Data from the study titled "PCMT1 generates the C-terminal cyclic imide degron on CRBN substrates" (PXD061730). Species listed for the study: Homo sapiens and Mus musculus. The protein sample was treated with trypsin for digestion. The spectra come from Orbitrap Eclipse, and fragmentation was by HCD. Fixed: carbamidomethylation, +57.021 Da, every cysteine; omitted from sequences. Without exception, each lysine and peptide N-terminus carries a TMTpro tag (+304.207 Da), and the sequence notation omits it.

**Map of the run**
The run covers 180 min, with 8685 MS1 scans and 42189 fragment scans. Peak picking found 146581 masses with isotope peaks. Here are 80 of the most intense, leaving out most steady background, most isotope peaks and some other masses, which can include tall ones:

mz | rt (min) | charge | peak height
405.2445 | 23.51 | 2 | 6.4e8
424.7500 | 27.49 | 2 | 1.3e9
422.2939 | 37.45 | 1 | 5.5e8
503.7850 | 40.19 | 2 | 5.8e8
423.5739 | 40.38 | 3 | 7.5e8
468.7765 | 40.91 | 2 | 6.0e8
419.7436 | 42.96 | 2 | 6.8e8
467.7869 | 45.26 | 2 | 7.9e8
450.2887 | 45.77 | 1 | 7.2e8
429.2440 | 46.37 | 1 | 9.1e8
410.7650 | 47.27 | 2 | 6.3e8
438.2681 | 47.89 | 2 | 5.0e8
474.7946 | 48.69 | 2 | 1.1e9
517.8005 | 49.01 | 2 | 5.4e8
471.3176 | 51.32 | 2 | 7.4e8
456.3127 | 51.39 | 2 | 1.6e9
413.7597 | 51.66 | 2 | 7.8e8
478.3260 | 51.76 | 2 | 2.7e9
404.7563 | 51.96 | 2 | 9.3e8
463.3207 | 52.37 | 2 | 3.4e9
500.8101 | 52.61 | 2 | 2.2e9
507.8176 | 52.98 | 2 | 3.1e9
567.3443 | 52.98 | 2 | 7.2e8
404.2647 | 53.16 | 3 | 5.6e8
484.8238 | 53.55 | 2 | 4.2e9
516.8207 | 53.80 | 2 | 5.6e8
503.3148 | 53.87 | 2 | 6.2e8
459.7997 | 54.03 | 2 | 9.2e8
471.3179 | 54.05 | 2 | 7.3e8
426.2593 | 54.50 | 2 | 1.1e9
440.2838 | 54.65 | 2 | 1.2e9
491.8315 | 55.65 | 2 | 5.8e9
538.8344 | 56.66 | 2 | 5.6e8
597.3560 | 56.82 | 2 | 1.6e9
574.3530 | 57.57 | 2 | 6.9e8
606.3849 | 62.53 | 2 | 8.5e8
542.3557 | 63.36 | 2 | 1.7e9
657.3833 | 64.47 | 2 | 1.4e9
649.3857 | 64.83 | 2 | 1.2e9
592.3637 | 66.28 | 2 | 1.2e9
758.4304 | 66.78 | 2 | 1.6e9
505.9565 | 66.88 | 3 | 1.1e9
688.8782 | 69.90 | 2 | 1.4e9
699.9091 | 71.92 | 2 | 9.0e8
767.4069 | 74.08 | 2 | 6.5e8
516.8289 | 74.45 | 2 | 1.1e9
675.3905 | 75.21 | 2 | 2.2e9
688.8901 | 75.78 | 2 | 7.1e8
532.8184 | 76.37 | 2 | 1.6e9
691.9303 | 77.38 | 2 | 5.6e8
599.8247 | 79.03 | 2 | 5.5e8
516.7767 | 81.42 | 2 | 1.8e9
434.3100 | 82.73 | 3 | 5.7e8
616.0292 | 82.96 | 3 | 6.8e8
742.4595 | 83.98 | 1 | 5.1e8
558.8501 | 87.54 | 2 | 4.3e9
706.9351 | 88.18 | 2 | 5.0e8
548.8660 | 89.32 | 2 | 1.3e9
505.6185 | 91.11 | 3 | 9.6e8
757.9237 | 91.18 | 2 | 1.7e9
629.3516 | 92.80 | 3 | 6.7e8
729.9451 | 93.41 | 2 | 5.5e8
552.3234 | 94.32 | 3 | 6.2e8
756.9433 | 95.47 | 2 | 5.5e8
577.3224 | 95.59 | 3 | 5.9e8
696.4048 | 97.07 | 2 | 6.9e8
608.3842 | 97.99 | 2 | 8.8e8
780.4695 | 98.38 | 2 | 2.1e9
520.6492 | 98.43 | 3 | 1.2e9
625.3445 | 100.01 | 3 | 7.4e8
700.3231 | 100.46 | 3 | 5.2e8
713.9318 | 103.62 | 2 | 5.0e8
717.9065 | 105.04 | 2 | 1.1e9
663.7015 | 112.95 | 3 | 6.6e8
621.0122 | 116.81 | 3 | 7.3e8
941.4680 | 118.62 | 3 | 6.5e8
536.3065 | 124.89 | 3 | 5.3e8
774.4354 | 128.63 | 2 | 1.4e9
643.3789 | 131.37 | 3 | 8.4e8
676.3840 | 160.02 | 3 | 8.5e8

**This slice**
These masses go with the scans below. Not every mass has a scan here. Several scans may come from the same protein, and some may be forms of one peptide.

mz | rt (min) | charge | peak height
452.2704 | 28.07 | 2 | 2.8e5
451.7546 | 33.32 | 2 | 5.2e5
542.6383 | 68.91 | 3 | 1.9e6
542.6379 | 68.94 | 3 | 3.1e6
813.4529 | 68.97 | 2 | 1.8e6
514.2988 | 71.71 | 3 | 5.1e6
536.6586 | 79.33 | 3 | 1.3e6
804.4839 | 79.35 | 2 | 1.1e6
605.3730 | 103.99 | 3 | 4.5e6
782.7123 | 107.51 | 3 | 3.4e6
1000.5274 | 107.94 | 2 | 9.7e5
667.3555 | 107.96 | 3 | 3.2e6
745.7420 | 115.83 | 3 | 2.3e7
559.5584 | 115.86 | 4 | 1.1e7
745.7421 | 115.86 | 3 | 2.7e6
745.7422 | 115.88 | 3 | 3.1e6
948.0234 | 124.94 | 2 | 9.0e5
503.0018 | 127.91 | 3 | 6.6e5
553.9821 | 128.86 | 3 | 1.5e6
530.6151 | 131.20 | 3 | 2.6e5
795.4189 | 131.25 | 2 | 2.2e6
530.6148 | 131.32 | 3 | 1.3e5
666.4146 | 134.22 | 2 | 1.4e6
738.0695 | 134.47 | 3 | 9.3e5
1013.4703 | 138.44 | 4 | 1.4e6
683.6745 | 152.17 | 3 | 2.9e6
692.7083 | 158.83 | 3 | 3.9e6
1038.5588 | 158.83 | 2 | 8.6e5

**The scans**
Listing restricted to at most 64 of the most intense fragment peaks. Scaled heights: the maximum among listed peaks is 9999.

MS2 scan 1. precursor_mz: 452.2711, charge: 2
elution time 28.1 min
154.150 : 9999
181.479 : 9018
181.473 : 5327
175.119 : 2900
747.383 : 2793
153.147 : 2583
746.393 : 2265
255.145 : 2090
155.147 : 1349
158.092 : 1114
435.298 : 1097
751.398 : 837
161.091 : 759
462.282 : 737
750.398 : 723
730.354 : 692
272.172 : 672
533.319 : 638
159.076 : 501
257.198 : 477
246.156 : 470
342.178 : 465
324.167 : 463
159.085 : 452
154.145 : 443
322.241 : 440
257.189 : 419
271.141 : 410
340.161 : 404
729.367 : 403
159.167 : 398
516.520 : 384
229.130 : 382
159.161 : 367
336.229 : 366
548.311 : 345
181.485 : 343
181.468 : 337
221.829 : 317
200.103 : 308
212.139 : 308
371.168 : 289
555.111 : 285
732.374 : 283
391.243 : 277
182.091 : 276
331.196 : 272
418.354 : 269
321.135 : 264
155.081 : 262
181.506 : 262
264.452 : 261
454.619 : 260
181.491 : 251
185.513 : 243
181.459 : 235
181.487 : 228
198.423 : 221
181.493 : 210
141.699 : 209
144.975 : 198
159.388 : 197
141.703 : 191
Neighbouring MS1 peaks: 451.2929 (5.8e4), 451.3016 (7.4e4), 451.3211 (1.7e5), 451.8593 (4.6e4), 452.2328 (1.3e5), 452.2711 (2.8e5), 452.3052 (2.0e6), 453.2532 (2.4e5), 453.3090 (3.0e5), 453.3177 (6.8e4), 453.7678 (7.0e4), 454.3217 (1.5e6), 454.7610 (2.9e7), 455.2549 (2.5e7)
Peptide: no peptide assigned

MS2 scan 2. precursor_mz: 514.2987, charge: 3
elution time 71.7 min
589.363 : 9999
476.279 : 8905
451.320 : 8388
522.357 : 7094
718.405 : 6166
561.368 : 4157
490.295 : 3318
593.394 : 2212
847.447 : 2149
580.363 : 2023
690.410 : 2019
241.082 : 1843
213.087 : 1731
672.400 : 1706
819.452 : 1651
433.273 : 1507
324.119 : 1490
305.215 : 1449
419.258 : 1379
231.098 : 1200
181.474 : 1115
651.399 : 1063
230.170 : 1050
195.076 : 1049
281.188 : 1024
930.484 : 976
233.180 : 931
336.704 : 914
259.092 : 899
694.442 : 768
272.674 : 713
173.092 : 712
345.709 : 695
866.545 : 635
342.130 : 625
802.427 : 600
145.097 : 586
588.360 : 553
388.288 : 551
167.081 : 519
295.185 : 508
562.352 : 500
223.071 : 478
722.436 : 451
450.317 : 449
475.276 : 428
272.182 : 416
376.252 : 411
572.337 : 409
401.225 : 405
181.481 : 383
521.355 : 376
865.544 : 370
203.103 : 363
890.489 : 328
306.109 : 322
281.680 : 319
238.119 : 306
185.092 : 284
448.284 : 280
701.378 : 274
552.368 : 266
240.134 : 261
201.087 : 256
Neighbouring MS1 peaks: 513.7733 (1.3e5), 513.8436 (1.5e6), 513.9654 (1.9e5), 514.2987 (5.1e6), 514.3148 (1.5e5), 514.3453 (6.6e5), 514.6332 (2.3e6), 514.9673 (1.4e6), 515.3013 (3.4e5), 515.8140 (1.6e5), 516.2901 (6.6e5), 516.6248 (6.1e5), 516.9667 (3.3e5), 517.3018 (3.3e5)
Peptide: NGIEETAAK
ID confidence: secure, 99%
Lower-ranked matches: none
Source protein: Estradiol 17-beta-dehydrogenase 11 (Hsd17b11, Q9EQ06)
Marked peaks: internal TA-CO 145.097, internal TA 173.092, internal ET-CO 203.103, internal ET-H2O 213.087, internal ET 231.098, internal EE-H2O 241.082, internal EE 259.092, tag ion 305.215, b1+ 419.258, a2+ 448.284, y1+ 451.320, b2+ 476.279, y2+ 522.357, a3+ 561.368, b3-NH3+ 572.337, b3+ 589.363, y3+ 593.394, y4+ 694.442, b4-NH3+ 701.378, b4+ 718.405, b5+ 847.447, b6-H2O+ 930.484
Probably co-isolated: QGVTEAAEK (3+, m/z 514.30): b2+ 490.295, y2+ 580.363, y3+ 651.399, b4+ 690.410, y4+ 722.436, b5+ 819.452, b6+ 890.489

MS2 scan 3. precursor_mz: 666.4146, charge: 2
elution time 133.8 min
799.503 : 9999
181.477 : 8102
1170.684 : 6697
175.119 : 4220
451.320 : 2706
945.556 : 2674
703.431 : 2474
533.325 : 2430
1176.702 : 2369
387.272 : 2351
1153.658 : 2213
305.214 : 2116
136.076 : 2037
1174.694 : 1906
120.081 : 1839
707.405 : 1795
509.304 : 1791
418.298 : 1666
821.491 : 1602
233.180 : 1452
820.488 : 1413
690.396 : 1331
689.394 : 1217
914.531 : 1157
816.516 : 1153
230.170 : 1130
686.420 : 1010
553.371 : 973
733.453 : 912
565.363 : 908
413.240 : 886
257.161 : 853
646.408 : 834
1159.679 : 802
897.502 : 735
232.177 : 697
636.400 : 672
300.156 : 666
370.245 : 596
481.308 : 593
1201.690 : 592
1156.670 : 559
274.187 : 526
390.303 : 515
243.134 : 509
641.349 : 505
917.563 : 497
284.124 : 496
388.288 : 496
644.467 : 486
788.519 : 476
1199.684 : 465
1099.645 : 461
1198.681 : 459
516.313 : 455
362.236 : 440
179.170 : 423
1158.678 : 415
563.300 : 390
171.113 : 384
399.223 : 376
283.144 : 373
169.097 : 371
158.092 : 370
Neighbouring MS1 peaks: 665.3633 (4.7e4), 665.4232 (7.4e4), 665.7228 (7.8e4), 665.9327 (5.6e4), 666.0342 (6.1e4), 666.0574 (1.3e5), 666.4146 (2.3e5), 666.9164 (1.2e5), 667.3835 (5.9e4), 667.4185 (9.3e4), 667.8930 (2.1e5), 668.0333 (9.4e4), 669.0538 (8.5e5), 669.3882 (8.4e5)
Peptide: LDIGLELVR
ID confidence: secure, 99%
Lower-ranked matches: none
Source protein: Tudor and KH domain-containing protein (Tdrkh, Q80VL1)
Marked peaks: y1-NH3+ 158.092, y1+ 175.119, y2-NH3+ 257.161, y2+ 274.187, internal GLE 300.156, tag ion 305.214, y3-NH3+ 370.245, y3+ 387.272, a1+ 390.303, internal DIGL 399.223, internal IGLE 413.240, b1+ 418.298, y4+ 516.313, b2+ 533.325, b3+ 646.408, y6+ 686.420, b4+ 703.431, a5+ 788.519, y7+ 799.503, b5+ 816.516, y8-NH3+ 897.502, y8+ 914.531, a6+ 917.563, b6+ 945.556

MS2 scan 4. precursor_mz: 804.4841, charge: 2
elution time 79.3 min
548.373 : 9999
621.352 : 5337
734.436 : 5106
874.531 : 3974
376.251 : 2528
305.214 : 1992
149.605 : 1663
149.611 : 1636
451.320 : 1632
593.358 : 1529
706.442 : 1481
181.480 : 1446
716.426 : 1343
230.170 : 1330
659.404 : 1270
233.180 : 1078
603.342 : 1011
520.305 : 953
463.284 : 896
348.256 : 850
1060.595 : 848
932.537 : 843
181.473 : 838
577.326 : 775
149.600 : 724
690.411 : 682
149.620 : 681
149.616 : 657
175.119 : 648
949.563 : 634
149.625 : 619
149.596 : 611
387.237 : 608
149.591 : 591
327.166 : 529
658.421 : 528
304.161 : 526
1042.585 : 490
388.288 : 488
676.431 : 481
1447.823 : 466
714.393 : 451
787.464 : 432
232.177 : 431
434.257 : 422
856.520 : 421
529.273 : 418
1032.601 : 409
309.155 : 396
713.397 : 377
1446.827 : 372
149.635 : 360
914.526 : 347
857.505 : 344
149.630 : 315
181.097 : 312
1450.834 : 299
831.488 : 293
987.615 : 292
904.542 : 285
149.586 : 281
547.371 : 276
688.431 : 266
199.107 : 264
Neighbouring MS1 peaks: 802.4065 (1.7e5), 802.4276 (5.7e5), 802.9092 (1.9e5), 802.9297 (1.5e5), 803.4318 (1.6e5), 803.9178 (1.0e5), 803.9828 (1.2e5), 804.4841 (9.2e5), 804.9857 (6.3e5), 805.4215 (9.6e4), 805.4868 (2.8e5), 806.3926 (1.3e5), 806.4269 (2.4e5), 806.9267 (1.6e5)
Peptide: ASGTLPTQPK
ID confidence: secure, 99%
Lower-ranked matches: none
Source protein: Eukaryotic translation initiation factor 4E transporter (Eif4enif1, Q9EST3)
Marked peaks: internal PT-H2O 181.097, internal PT 199.107, tag ion 305.214, internal PTQ-H2O 309.155, internal PTQ 327.166, a1+ 348.256, b1+ 376.251, y1+ 451.320, b2+ 463.284, b3+ 520.305, y2+ 548.373, a4+ 593.358, b4-H2O+ 603.342, b4+ 621.352, y3-H2O+ 658.421, y3-NH3+ 659.404, y3+ 676.431, a5+ 706.442, b5-H2O+ 716.426, b5+ 734.436, b6+ 831.488, y5-H2O+ 856.520, y5-NH3+ 857.505, y5+ 874.531, a7+ 904.542, b7-H2O+ 914.526, b7+ 932.537, y6+ 987.615, a8+ 1032.601, b8-H2O+ 1042.585, b8+ 1060.595

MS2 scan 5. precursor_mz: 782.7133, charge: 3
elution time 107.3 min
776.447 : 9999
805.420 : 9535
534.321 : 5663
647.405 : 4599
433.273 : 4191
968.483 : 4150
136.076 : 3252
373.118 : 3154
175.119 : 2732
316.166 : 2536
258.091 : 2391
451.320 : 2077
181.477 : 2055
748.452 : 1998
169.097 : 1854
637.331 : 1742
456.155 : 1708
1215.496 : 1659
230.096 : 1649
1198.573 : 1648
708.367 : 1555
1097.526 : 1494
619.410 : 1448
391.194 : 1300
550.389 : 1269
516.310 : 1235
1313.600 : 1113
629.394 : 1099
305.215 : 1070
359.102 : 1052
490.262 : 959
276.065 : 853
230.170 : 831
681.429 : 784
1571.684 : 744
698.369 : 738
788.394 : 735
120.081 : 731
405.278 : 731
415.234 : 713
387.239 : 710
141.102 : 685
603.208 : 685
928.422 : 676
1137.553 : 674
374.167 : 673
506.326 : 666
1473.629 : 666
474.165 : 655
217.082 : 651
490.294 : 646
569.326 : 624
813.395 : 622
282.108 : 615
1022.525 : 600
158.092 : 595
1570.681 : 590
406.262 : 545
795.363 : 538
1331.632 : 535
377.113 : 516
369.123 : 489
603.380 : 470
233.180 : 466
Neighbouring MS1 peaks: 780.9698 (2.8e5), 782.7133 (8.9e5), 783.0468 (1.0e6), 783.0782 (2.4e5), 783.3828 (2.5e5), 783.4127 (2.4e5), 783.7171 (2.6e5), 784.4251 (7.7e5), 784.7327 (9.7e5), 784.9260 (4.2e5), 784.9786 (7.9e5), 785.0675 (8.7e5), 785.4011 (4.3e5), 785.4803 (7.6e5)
Peptide: QTLEPCDTEYPAFVSER
ID confidence: secure, 99%
Lower-ranked matches: none
Source protein: Voltage-dependent calcium channel subunit alpha-2/delta-3 (Cacna2d3, Q9Z1L5)
Marked peaks: immonium F 120.081, immonium Y 136.076, internal PA-CO 141.102, y1-NH3+ 158.092, internal PA 169.097, y1+ 175.119, internal DT 217.082, internal PC-CO 230.096, internal PC 258.091, internal CD 276.065, tag ion 305.215, internal PAF 316.166, internal CDT-H2O 359.102, internal PCD 373.118, y3-NH3+ 374.167, internal CDT 377.113, y3+ 391.194, a1+ 405.278, internal PAFV 415.234, b1+ 433.273, internal PCDT 474.165, y4+ 490.262, a2+ 506.326, b2-H2O+ 516.310, b2+ 534.321, internal PCDTE 603.208, a3+ 619.410, b3-H2O+ 629.394, y5+ 637.331, b3+ 647.405, y6+ 708.367, a4+ 748.452, b4+ 776.447, y7-NH3+ 788.394, y7+ 805.420, y8+ 968.483, y9+ 1097.526, y10+ 1198.573, y11+ 1313.600, y12+ 1473.629, y13+ 1570.681, y13+ isotope 1571.684

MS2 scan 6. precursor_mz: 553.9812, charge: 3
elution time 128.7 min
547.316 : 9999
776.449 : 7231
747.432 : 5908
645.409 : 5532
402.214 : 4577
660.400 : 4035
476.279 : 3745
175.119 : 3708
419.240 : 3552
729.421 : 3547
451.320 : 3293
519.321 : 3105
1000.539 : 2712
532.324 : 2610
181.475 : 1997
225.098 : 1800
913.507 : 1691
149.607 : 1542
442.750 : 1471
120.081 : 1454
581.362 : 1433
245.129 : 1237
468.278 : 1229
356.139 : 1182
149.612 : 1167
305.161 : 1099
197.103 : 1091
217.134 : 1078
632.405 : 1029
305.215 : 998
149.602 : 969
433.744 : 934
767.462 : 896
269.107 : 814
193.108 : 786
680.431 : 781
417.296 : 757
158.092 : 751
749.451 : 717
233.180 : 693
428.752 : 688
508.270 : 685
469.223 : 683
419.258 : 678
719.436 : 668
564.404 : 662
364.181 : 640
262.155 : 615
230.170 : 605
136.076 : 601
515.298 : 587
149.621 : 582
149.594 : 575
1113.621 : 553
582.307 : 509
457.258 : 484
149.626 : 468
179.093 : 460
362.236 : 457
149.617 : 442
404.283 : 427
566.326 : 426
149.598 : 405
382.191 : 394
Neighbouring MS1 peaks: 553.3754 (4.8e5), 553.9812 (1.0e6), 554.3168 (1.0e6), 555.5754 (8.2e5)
Peptide: GGGAISHMLLPFR
ID confidence: secure, 99%
Lower-ranked matches: none
Source protein: Epimerase family protein SDR39U1 (Sdr39u1, Q5M8N4)
Marked peaks: immonium F 120.081, y1-NH3+ 158.092, y1+ 175.119, internal SH-CO 197.103, internal PF-CO 217.134, internal SH 225.098, internal PF 245.129, internal HM 269.107, y2-NH3+ 305.161, tag ion 305.215, internal SHM 356.139, b1+ 362.236, internal HML 382.191, y3-NH3+ 402.214, y3+ 419.240, b2+ 419.258, b7-H2O++ 433.744, b7++ 442.750, y7++ 457.258, internal ISHM 469.223, b3+ 476.279, b8++ 508.270, y4-NH3+ 515.298, a4+ 519.321, y4+ 532.324, b4+ 547.316, a5+ 632.405, y5+ 645.409, b5+ 660.400, a6+ 719.436, b6-H2O+ 729.421, b6+ 747.432, y6+ 776.449, y7+ 913.507, y8+ 1000.539, y9+ 1113.621

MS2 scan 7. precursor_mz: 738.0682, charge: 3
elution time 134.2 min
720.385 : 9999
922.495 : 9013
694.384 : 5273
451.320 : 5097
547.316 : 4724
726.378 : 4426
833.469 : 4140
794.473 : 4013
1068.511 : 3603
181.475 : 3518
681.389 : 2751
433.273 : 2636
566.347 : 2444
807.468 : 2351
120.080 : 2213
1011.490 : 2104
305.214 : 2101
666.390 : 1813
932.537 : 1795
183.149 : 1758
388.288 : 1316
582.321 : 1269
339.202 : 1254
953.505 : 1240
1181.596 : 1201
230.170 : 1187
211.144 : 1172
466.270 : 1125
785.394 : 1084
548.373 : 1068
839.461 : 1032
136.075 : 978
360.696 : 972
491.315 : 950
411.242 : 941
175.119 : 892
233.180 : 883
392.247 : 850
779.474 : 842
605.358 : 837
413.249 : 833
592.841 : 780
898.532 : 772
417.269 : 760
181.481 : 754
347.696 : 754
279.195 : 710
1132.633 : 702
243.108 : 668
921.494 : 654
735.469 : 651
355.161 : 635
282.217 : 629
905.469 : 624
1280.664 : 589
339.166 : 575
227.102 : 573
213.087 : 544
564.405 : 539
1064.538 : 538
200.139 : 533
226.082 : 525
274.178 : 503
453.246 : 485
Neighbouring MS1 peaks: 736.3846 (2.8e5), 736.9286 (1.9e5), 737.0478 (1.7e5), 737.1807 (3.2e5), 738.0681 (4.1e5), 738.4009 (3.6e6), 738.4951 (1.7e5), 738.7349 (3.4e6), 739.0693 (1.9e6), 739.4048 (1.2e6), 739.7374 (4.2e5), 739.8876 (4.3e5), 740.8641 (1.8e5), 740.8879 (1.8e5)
Peptide: SVNDIVVLGPEQFYATR
ID confidence: secure, 99%
Lower-ranked matches: none
Source protein: Serum paraoxonase/lactonase 3 (Pon3, Q62087)
Marked peaks: immonium F 120.080, immonium Y 136.075, y1+ 175.119, tag ion 305.214, internal PEQ 355.161, b1+ 392.247, b2+ 491.315, b3+ 605.358, b4+ 720.385, y6+ 785.394, b5+ 833.469, b6+ 932.537, y8+ 1011.490, y9+ 1068.511, y10+ 1181.596, y11+ 1280.664
Probably co-isolated: QNFIDPLQNLCDK (3+, m/z 738.40): y1+ 451.320, b2+ 547.316, y2+ 566.347, b3+ 694.384, y3+ 726.378, b4+ 807.468, y4+ 839.461, b5+ 922.495, y5+ 953.505, b7+ 1132.633

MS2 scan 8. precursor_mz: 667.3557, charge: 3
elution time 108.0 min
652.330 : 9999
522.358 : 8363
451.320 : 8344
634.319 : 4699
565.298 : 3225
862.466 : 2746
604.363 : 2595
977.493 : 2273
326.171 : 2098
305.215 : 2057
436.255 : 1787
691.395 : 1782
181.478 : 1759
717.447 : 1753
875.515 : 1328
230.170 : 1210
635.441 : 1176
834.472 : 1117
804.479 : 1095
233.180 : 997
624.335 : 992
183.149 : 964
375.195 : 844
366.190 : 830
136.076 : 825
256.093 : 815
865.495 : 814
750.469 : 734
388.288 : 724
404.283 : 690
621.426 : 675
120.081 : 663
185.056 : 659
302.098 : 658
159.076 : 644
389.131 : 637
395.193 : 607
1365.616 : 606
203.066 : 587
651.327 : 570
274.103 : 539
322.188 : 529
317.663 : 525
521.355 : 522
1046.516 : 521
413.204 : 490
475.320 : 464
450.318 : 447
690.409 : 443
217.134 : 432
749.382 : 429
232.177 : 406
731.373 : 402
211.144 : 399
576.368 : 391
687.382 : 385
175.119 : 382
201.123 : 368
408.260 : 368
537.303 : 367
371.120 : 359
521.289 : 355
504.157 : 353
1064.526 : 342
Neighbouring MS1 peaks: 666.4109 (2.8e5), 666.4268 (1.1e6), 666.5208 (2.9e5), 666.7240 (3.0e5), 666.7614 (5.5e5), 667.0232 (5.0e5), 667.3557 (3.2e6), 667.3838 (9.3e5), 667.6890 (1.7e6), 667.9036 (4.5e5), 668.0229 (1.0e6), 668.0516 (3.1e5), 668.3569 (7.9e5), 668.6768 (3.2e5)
Peptide: MESPIDSADDLAK
ID confidence: secure, 99%
Lower-ranked matches: none
Source protein: Glutamate receptor ionotropic, kainate 2 (Grik2, P39087) (or a close relative)
Marked peaks: internal SA 159.076, internal PI-CO 183.149, internal DS-H2O 185.056, internal DS 203.066, internal PI 211.144, internal DSA-H2O 256.093, internal DSA 274.103, internal ADD 302.098, tag ion 305.215, internal PID 326.171, internal DSAD 389.131, a1+ 408.260, internal SPID 413.204, b1+ 436.255, y1+ 451.320, y2+ 522.358, a2+ 537.303, b2+ 565.298, a3+ 624.335, b3-H2O+ 634.319, y3+ 635.441, b3+ 652.330, b4-H2O+ 731.373, b4+ 749.382, y4+ 750.469, a5+ 834.472, b5+ 862.466, y5+ 865.495, b6+ 977.493, b7-H2O+ 1046.516, b7+ 1064.526, b10+ 1365.616
Probably co-isolated: SEIGIAMGSGTAVAK (3+, m/z 667.38): b2+ 521.289, y3+ 621.426, b4+ 691.395, b5+ 804.479, b6+ 875.515

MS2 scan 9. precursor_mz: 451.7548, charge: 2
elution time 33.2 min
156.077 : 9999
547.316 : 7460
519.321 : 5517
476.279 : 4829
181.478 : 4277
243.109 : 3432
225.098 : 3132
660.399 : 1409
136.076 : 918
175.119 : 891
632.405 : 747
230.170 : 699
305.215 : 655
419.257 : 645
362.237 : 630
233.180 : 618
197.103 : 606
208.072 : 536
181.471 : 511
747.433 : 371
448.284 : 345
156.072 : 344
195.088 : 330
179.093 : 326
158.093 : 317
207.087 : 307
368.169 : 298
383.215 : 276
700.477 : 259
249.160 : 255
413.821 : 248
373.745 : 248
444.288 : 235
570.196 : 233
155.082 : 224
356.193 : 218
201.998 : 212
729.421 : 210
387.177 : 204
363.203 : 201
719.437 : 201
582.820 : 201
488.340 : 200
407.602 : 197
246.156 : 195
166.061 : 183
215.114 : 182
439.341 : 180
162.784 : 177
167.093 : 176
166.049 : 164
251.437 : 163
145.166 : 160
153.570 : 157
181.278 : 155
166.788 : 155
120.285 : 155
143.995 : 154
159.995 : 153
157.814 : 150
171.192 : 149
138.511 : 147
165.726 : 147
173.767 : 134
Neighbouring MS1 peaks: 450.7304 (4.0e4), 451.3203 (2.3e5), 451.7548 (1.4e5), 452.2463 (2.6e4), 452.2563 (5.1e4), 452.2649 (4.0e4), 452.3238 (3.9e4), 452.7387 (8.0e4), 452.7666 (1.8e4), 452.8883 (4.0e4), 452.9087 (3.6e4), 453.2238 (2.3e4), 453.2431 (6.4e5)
Against scan 6, the neutral mass is about 757.43 Da lighter. Shared peaks include that scan's b1+, b2+, b3+, b4+, b5+ and b6+. Moved by the same mass: that scan's y7+ to 156.077 (y1+ here), y8+ to 243.109 (y2+ here), y9+ to 356.193 (y3+ here).
Peptide: GGGAISH
ID confidence: secure, 98%
Lower-ranked matches: none
Source protein: Epimerase family protein SDR39U1 (Sdr39u1, Q5M8N4)
Marked peaks: y1+ 156.077, y2-H2O+ 225.098, y2+ 243.109, tag ion 305.215, y3+ 356.193, b1+ 362.237, b2+ 419.257, a3+ 448.284, b3+ 476.279, a4+ 519.321, b4+ 547.316, a5+ 632.405, b5+ 660.399, a6+ 719.437, b6-H2O+ 729.421, b6+ 747.433

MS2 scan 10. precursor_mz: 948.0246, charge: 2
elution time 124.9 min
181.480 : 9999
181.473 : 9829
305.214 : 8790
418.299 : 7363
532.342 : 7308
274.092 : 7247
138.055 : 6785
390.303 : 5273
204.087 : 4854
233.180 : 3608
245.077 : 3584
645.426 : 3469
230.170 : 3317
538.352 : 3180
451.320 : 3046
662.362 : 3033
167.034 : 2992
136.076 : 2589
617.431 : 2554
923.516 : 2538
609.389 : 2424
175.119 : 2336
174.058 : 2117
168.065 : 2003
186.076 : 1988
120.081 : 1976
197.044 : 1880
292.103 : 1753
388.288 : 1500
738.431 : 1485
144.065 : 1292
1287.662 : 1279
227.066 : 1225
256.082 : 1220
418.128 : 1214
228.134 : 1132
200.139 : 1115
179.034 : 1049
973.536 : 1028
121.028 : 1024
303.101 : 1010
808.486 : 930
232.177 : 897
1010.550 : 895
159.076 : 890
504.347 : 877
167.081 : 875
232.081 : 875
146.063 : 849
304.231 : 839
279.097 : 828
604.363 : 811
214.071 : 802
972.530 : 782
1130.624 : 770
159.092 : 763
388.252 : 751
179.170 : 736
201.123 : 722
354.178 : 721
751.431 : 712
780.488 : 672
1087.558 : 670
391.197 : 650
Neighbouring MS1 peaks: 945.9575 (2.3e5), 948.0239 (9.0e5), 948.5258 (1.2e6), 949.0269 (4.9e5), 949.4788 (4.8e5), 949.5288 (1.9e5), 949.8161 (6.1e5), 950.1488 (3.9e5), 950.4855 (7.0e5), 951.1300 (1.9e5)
Peptide: INLYDSFEASK
ID confidence: secure, 99%
Lower-ranked matches: none
Source protein: Glutamate receptor ionotropic, kainate 2 (Grik2, P39087)
Marked peaks: immonium F 120.081, immonium Y 136.076, tag ion 305.214, a1+ 390.303, internal NLY 391.197, b1+ 418.299, y1+ 451.320, a2+ 504.347, b2+ 532.342, y2+ 538.352, y3+ 609.389, a3+ 617.431, b3+ 645.426, y4+ 738.431, b4+ 808.486, b5+ 923.516, y6+ 972.530, b6+ 1010.550, y7+ 1087.558

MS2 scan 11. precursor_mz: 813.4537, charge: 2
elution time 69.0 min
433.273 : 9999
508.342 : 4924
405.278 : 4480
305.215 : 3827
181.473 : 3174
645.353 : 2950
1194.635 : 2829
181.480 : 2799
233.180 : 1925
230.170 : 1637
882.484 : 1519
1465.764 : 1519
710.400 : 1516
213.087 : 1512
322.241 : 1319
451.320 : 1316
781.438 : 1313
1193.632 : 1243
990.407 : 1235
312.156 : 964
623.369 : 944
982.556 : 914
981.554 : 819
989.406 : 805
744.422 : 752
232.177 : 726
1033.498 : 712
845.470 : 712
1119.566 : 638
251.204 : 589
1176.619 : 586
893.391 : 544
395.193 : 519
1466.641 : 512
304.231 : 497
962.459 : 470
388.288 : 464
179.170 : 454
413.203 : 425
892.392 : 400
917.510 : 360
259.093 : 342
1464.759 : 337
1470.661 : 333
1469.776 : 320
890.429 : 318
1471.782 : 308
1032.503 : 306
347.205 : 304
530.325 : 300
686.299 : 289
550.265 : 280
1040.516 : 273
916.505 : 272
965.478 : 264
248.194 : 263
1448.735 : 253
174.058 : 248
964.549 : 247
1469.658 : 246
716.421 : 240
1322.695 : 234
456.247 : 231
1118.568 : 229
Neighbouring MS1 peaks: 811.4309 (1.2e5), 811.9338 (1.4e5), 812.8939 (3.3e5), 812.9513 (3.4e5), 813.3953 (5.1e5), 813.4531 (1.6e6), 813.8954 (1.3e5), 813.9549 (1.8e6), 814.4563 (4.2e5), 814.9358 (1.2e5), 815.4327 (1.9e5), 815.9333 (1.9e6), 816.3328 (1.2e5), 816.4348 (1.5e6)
Peptide: QPDVTASDGK
ID confidence: secure, 99%
Lower-ranked matches: none
Source protein: Consortin (Cnst, Q8CBC4)
Marked peaks: internal PD 213.087, tag ion 305.215, internal PDV 312.156, a1+ 405.278, internal PDVT 413.203, b1+ 433.273, y1+ 451.320, y2+ 508.342, b2+ 530.325, y3+ 623.369, b3+ 645.353, y4+ 710.400, a4+ 716.421, b4+ 744.422, y5+ 781.438, b5+ 845.470, y6+ 882.484, b6+ 916.505, y7+ 981.554, y7+ isotope 982.556, b8+ 1118.568, y9+ 1193.632

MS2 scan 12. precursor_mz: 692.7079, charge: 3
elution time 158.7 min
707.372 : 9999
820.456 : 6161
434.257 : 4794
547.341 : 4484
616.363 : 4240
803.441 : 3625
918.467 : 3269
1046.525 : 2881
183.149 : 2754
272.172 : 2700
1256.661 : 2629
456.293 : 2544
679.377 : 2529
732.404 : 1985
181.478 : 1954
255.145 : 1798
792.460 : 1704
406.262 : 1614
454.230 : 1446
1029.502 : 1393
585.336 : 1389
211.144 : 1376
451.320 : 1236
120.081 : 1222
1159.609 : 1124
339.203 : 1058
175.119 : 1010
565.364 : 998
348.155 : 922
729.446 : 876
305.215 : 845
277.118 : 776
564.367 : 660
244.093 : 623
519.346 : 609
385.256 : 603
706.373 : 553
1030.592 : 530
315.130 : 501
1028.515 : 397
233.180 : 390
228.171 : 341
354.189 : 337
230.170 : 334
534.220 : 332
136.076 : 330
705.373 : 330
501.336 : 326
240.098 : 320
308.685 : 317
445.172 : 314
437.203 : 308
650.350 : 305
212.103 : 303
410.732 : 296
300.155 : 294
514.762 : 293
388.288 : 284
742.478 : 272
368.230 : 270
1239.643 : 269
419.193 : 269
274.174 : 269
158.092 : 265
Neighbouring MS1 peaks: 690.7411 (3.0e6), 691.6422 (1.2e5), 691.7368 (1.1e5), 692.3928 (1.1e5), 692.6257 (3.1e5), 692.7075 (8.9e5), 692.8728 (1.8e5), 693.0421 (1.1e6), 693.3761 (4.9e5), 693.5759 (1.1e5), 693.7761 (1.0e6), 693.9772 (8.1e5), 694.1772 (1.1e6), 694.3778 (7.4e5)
Peptide: ELCLPLQDAFEALPR
ID confidence: secure, 99%
Lower-ranked matches: none
Source protein: Consortin (Cnst, Q8CBC4)
Marked peaks: immonium F 120.081, y1-NH3+ 158.092, y1+ 175.119, internal LP-CO 183.149, internal LP 211.144, internal QD 244.093, y2-NH3+ 255.145, y2+ 272.172, internal FE 277.118, tag ion 305.215, internal QDA 315.130, internal PLQ 339.203, internal AFE 348.155, y3-NH3+ 368.230, y3+ 385.256, a1+ 406.262, internal AFEA 419.193, b1+ 434.257, internal PLQD 454.230, y4+ 456.293, y9-H2O++ 514.762, a2+ 519.346, b2+ 547.341, y5+ 585.336, a3+ 679.377, b3+ 707.372, y6+ 732.404, a4+ 792.460, y7+ 803.441, b4+ 820.456, y8+ 918.467, y9-H2O+ 1028.515, y9-NH3+ 1029.502, b6+ 1030.592, y9+ 1046.525, y10+ 1159.609, y11-NH3+ 1239.643, y11+ 1256.661

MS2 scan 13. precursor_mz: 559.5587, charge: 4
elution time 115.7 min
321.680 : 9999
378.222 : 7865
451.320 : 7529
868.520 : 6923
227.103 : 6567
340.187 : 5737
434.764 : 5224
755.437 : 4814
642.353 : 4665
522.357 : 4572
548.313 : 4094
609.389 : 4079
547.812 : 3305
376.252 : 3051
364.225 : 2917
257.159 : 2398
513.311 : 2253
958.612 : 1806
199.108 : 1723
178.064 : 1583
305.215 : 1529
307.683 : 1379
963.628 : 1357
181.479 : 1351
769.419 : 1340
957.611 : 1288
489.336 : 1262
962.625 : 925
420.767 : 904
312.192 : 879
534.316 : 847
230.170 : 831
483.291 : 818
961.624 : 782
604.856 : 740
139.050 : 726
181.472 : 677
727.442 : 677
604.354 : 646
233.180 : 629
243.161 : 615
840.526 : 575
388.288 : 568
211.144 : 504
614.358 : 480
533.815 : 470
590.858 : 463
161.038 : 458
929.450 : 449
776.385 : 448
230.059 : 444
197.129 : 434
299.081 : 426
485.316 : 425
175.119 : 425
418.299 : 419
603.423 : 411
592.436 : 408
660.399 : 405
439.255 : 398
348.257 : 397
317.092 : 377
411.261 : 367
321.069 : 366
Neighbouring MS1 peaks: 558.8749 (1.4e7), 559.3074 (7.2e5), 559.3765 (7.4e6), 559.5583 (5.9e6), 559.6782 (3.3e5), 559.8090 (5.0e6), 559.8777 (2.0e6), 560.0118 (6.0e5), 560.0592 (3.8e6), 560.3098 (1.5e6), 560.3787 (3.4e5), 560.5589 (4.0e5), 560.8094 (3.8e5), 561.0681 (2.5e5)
Peptide: AHEILPELVCCSAK
ID confidence: secure, 99%
Lower-ranked matches: none
Source protein: T-complex protein 1 subunit theta (Cct8, P42932)
Marked peaks: internal PE-CO 199.108, internal LP 211.144, internal PE 227.103, b2++ 257.159, tag ion 305.215, internal CC 321.069, b3++ 321.680, internal LPE 340.187, a1+ 348.257, b1+ 376.252, b4++ 378.222, b5++ 434.764, internal PELV 439.255, y1+ 451.320, b6++ 483.291, a2+ 485.316, b2+ 513.311, y2+ 522.357, b7++ 547.812, b7++ isotope 548.313, b8++ 604.354, b8++ isotope 604.856, y3+ 609.389, a3+ 614.358, b3+ 642.353, a4+ 727.442, b4+ 755.437, y4+ 769.419, a5+ 840.526, b5+ 868.520, y5+ 929.450

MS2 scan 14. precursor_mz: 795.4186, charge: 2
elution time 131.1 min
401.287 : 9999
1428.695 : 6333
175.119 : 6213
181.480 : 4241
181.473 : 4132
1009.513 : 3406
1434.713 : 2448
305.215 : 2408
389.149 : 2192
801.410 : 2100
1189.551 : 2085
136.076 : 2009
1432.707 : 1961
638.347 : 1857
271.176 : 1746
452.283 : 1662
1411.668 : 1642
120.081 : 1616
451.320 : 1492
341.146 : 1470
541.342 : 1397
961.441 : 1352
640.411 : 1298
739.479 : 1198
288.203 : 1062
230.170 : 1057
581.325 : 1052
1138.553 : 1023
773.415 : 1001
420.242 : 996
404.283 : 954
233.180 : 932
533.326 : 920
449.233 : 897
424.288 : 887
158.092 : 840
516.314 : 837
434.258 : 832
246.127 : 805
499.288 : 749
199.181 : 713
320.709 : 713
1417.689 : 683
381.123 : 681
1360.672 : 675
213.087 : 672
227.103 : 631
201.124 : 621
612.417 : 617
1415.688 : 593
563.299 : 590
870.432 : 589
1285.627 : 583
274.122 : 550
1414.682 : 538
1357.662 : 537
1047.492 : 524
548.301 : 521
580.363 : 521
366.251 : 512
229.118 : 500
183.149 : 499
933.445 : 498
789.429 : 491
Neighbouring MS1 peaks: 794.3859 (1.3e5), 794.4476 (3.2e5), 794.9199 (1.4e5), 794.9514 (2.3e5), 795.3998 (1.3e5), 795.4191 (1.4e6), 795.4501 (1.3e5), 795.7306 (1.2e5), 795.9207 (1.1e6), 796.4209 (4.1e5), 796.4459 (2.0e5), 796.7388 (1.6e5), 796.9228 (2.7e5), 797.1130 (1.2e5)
Peptide: FEGYCIDLLR
ID confidence: secure, 99%
Lower-ranked matches: none
Source protein: Glutamate receptor ionotropic, kainate 2 (Grik2, P39087)
Marked peaks: immonium F 120.081, immonium Y 136.076, y1-NH3+ 158.092, y1+ 175.119, internal ID-CO 201.124, internal ID 229.118, internal CI-CO 246.127, y2-NH3+ 271.176, internal CI 274.122, y2+ 288.203, tag ion 305.215, internal GYC 381.123, internal CID 389.149, y3+ 401.287, a1+ 424.288, b1+ 452.283, y4-NH3+ 499.288, y4+ 516.314, b2+ 581.325, b3+ 638.347, a4+ 773.415, y6+ 789.429, b4+ 801.410, a5+ 933.445, b5+ 961.441, y8+ 1009.513, y9+ 1138.553, b7+ 1189.551

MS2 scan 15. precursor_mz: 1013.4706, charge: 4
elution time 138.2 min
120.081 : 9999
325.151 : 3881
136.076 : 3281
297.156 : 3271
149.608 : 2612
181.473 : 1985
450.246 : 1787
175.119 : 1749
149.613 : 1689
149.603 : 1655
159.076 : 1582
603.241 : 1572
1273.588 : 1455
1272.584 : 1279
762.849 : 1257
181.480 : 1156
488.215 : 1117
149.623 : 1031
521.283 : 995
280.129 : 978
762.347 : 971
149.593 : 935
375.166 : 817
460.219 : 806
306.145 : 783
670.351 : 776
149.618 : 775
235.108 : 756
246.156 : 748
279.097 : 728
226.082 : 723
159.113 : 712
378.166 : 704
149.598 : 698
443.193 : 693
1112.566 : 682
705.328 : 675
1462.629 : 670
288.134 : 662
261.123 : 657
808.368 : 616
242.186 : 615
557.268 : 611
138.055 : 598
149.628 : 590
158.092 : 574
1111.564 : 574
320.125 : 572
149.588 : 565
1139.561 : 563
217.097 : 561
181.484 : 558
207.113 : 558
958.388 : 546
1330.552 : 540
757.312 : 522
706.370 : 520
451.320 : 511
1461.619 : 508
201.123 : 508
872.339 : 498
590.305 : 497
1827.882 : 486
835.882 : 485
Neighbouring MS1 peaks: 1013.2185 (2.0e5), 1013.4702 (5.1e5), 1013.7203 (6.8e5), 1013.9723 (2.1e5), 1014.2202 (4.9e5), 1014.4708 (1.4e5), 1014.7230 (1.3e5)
Peptide: none found

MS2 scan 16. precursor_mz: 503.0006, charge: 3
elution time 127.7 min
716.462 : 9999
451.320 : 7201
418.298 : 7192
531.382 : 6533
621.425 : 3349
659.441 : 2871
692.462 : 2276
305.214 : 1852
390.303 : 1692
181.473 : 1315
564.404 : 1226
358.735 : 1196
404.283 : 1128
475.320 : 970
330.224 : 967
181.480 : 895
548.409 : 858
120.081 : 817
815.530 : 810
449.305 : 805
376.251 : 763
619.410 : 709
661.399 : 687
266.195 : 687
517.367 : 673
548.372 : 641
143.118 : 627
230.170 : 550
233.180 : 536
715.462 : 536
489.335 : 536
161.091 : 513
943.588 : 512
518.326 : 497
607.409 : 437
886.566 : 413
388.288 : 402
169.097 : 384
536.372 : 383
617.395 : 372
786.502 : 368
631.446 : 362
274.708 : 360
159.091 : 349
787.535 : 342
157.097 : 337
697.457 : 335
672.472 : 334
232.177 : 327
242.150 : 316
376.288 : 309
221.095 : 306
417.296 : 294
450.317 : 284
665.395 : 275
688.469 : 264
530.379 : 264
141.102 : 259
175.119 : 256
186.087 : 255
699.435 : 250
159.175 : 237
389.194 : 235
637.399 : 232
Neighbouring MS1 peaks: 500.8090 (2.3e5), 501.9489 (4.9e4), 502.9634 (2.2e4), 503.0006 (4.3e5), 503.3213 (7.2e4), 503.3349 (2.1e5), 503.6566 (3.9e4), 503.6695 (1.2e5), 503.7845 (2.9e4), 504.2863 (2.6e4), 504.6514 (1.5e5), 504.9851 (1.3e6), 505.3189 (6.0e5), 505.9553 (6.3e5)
Peptide: LLQGVAGLK
ID confidence: secure, 99%
Lower-ranked matches: none
Source protein: Consortin (Cnst, Q8CBC4)
Marked peaks: internal GV 157.097, internal QG 186.087, internal LQ 242.150, tag ion 305.214, a1+ 390.303, b1+ 418.298, y1+ 451.320, b2+ 531.382, y2+ 564.404, y3+ 621.425, a3+ 631.446, b3+ 659.441, a4+ 688.469, y4+ 692.462, b4-NH3+ 699.435, b4+ 716.462, a5+ 787.535, b5+ 815.530, b6+ 886.566, b7+ 943.588

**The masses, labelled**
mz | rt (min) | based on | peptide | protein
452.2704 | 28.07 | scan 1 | not assigned | -
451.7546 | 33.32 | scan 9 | GGGAISH | Sdr39u1
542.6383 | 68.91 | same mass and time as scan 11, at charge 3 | QPDVTASDGK | Cnst
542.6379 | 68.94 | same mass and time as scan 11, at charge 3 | QPDVTASDGK | Cnst
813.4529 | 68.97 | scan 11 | QPDVTASDGK | Cnst
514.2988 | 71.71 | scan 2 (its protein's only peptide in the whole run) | NGIEETAAK | Hsd17b11 (rests on one peptide)
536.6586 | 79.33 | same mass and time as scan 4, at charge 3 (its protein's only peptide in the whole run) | ASGTLPTQPK | Eif4enif1 (rests on one peptide)
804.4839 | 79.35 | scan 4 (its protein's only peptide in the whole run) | ASGTLPTQPK | Eif4enif1 (rests on one peptide)
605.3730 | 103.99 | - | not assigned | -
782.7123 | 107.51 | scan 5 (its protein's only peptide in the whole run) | QTLEPCDTEYPAFVSER | Cacna2d3 (rests on one peptide)
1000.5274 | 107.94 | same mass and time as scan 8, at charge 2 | MESPIDSADDLAK | Grik2 (or a close relative)
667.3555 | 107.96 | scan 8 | MESPIDSADDLAK | Grik2 (or a close relative)
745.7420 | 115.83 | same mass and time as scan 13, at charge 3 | AHEILPELVCCSAK | Cct8
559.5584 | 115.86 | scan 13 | AHEILPELVCCSAK | Cct8
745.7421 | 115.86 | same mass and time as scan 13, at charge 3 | AHEILPELVCCSAK | Cct8
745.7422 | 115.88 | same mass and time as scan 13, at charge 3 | AHEILPELVCCSAK | Cct8
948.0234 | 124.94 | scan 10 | INLYDSFEASK | Grik2
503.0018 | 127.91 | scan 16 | LLQGVAGLK | Cnst
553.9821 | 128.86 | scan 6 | GGGAISHMLLPFR | Sdr39u1
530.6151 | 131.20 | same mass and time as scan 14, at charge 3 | FEGYCIDLLR | Grik2
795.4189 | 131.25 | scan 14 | FEGYCIDLLR | Grik2
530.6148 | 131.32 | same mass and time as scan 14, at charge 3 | FEGYCIDLLR | Grik2
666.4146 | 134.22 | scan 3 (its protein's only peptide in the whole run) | LDIGLELVR | Tdrkh (rests on one peptide)
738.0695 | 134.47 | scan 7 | SVNDIVVLGPEQFYATR | Pon3
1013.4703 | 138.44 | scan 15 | not assigned | -
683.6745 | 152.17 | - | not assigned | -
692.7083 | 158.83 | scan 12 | ELCLPLQDAFEALPR | Cnst
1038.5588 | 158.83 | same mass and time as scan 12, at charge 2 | ELCLPLQDAFEALPR | Cnst

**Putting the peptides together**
- Scans 6 and 9: 2 peptides of Epimerase family protein SDR39U1 (Sdr39u1, Q5M8N4). These scans cover residues 164-176 of its 293 residues.
- Scans 8, 10 and 14: 3 peptides of Glutamate receptor ionotropic, kainate 2 (Grik2, P39087). These scans cover residues 83-93, 459-468 and 664-676 of its 908 residues. 1 of the peptides could also come from a close relative.
- Scans 11, 12 and 16: 3 peptides of Consortin (Cnst, Q8CBC4). These scans cover residues 444-458, 471-480 and 697-705 of its 711 residues.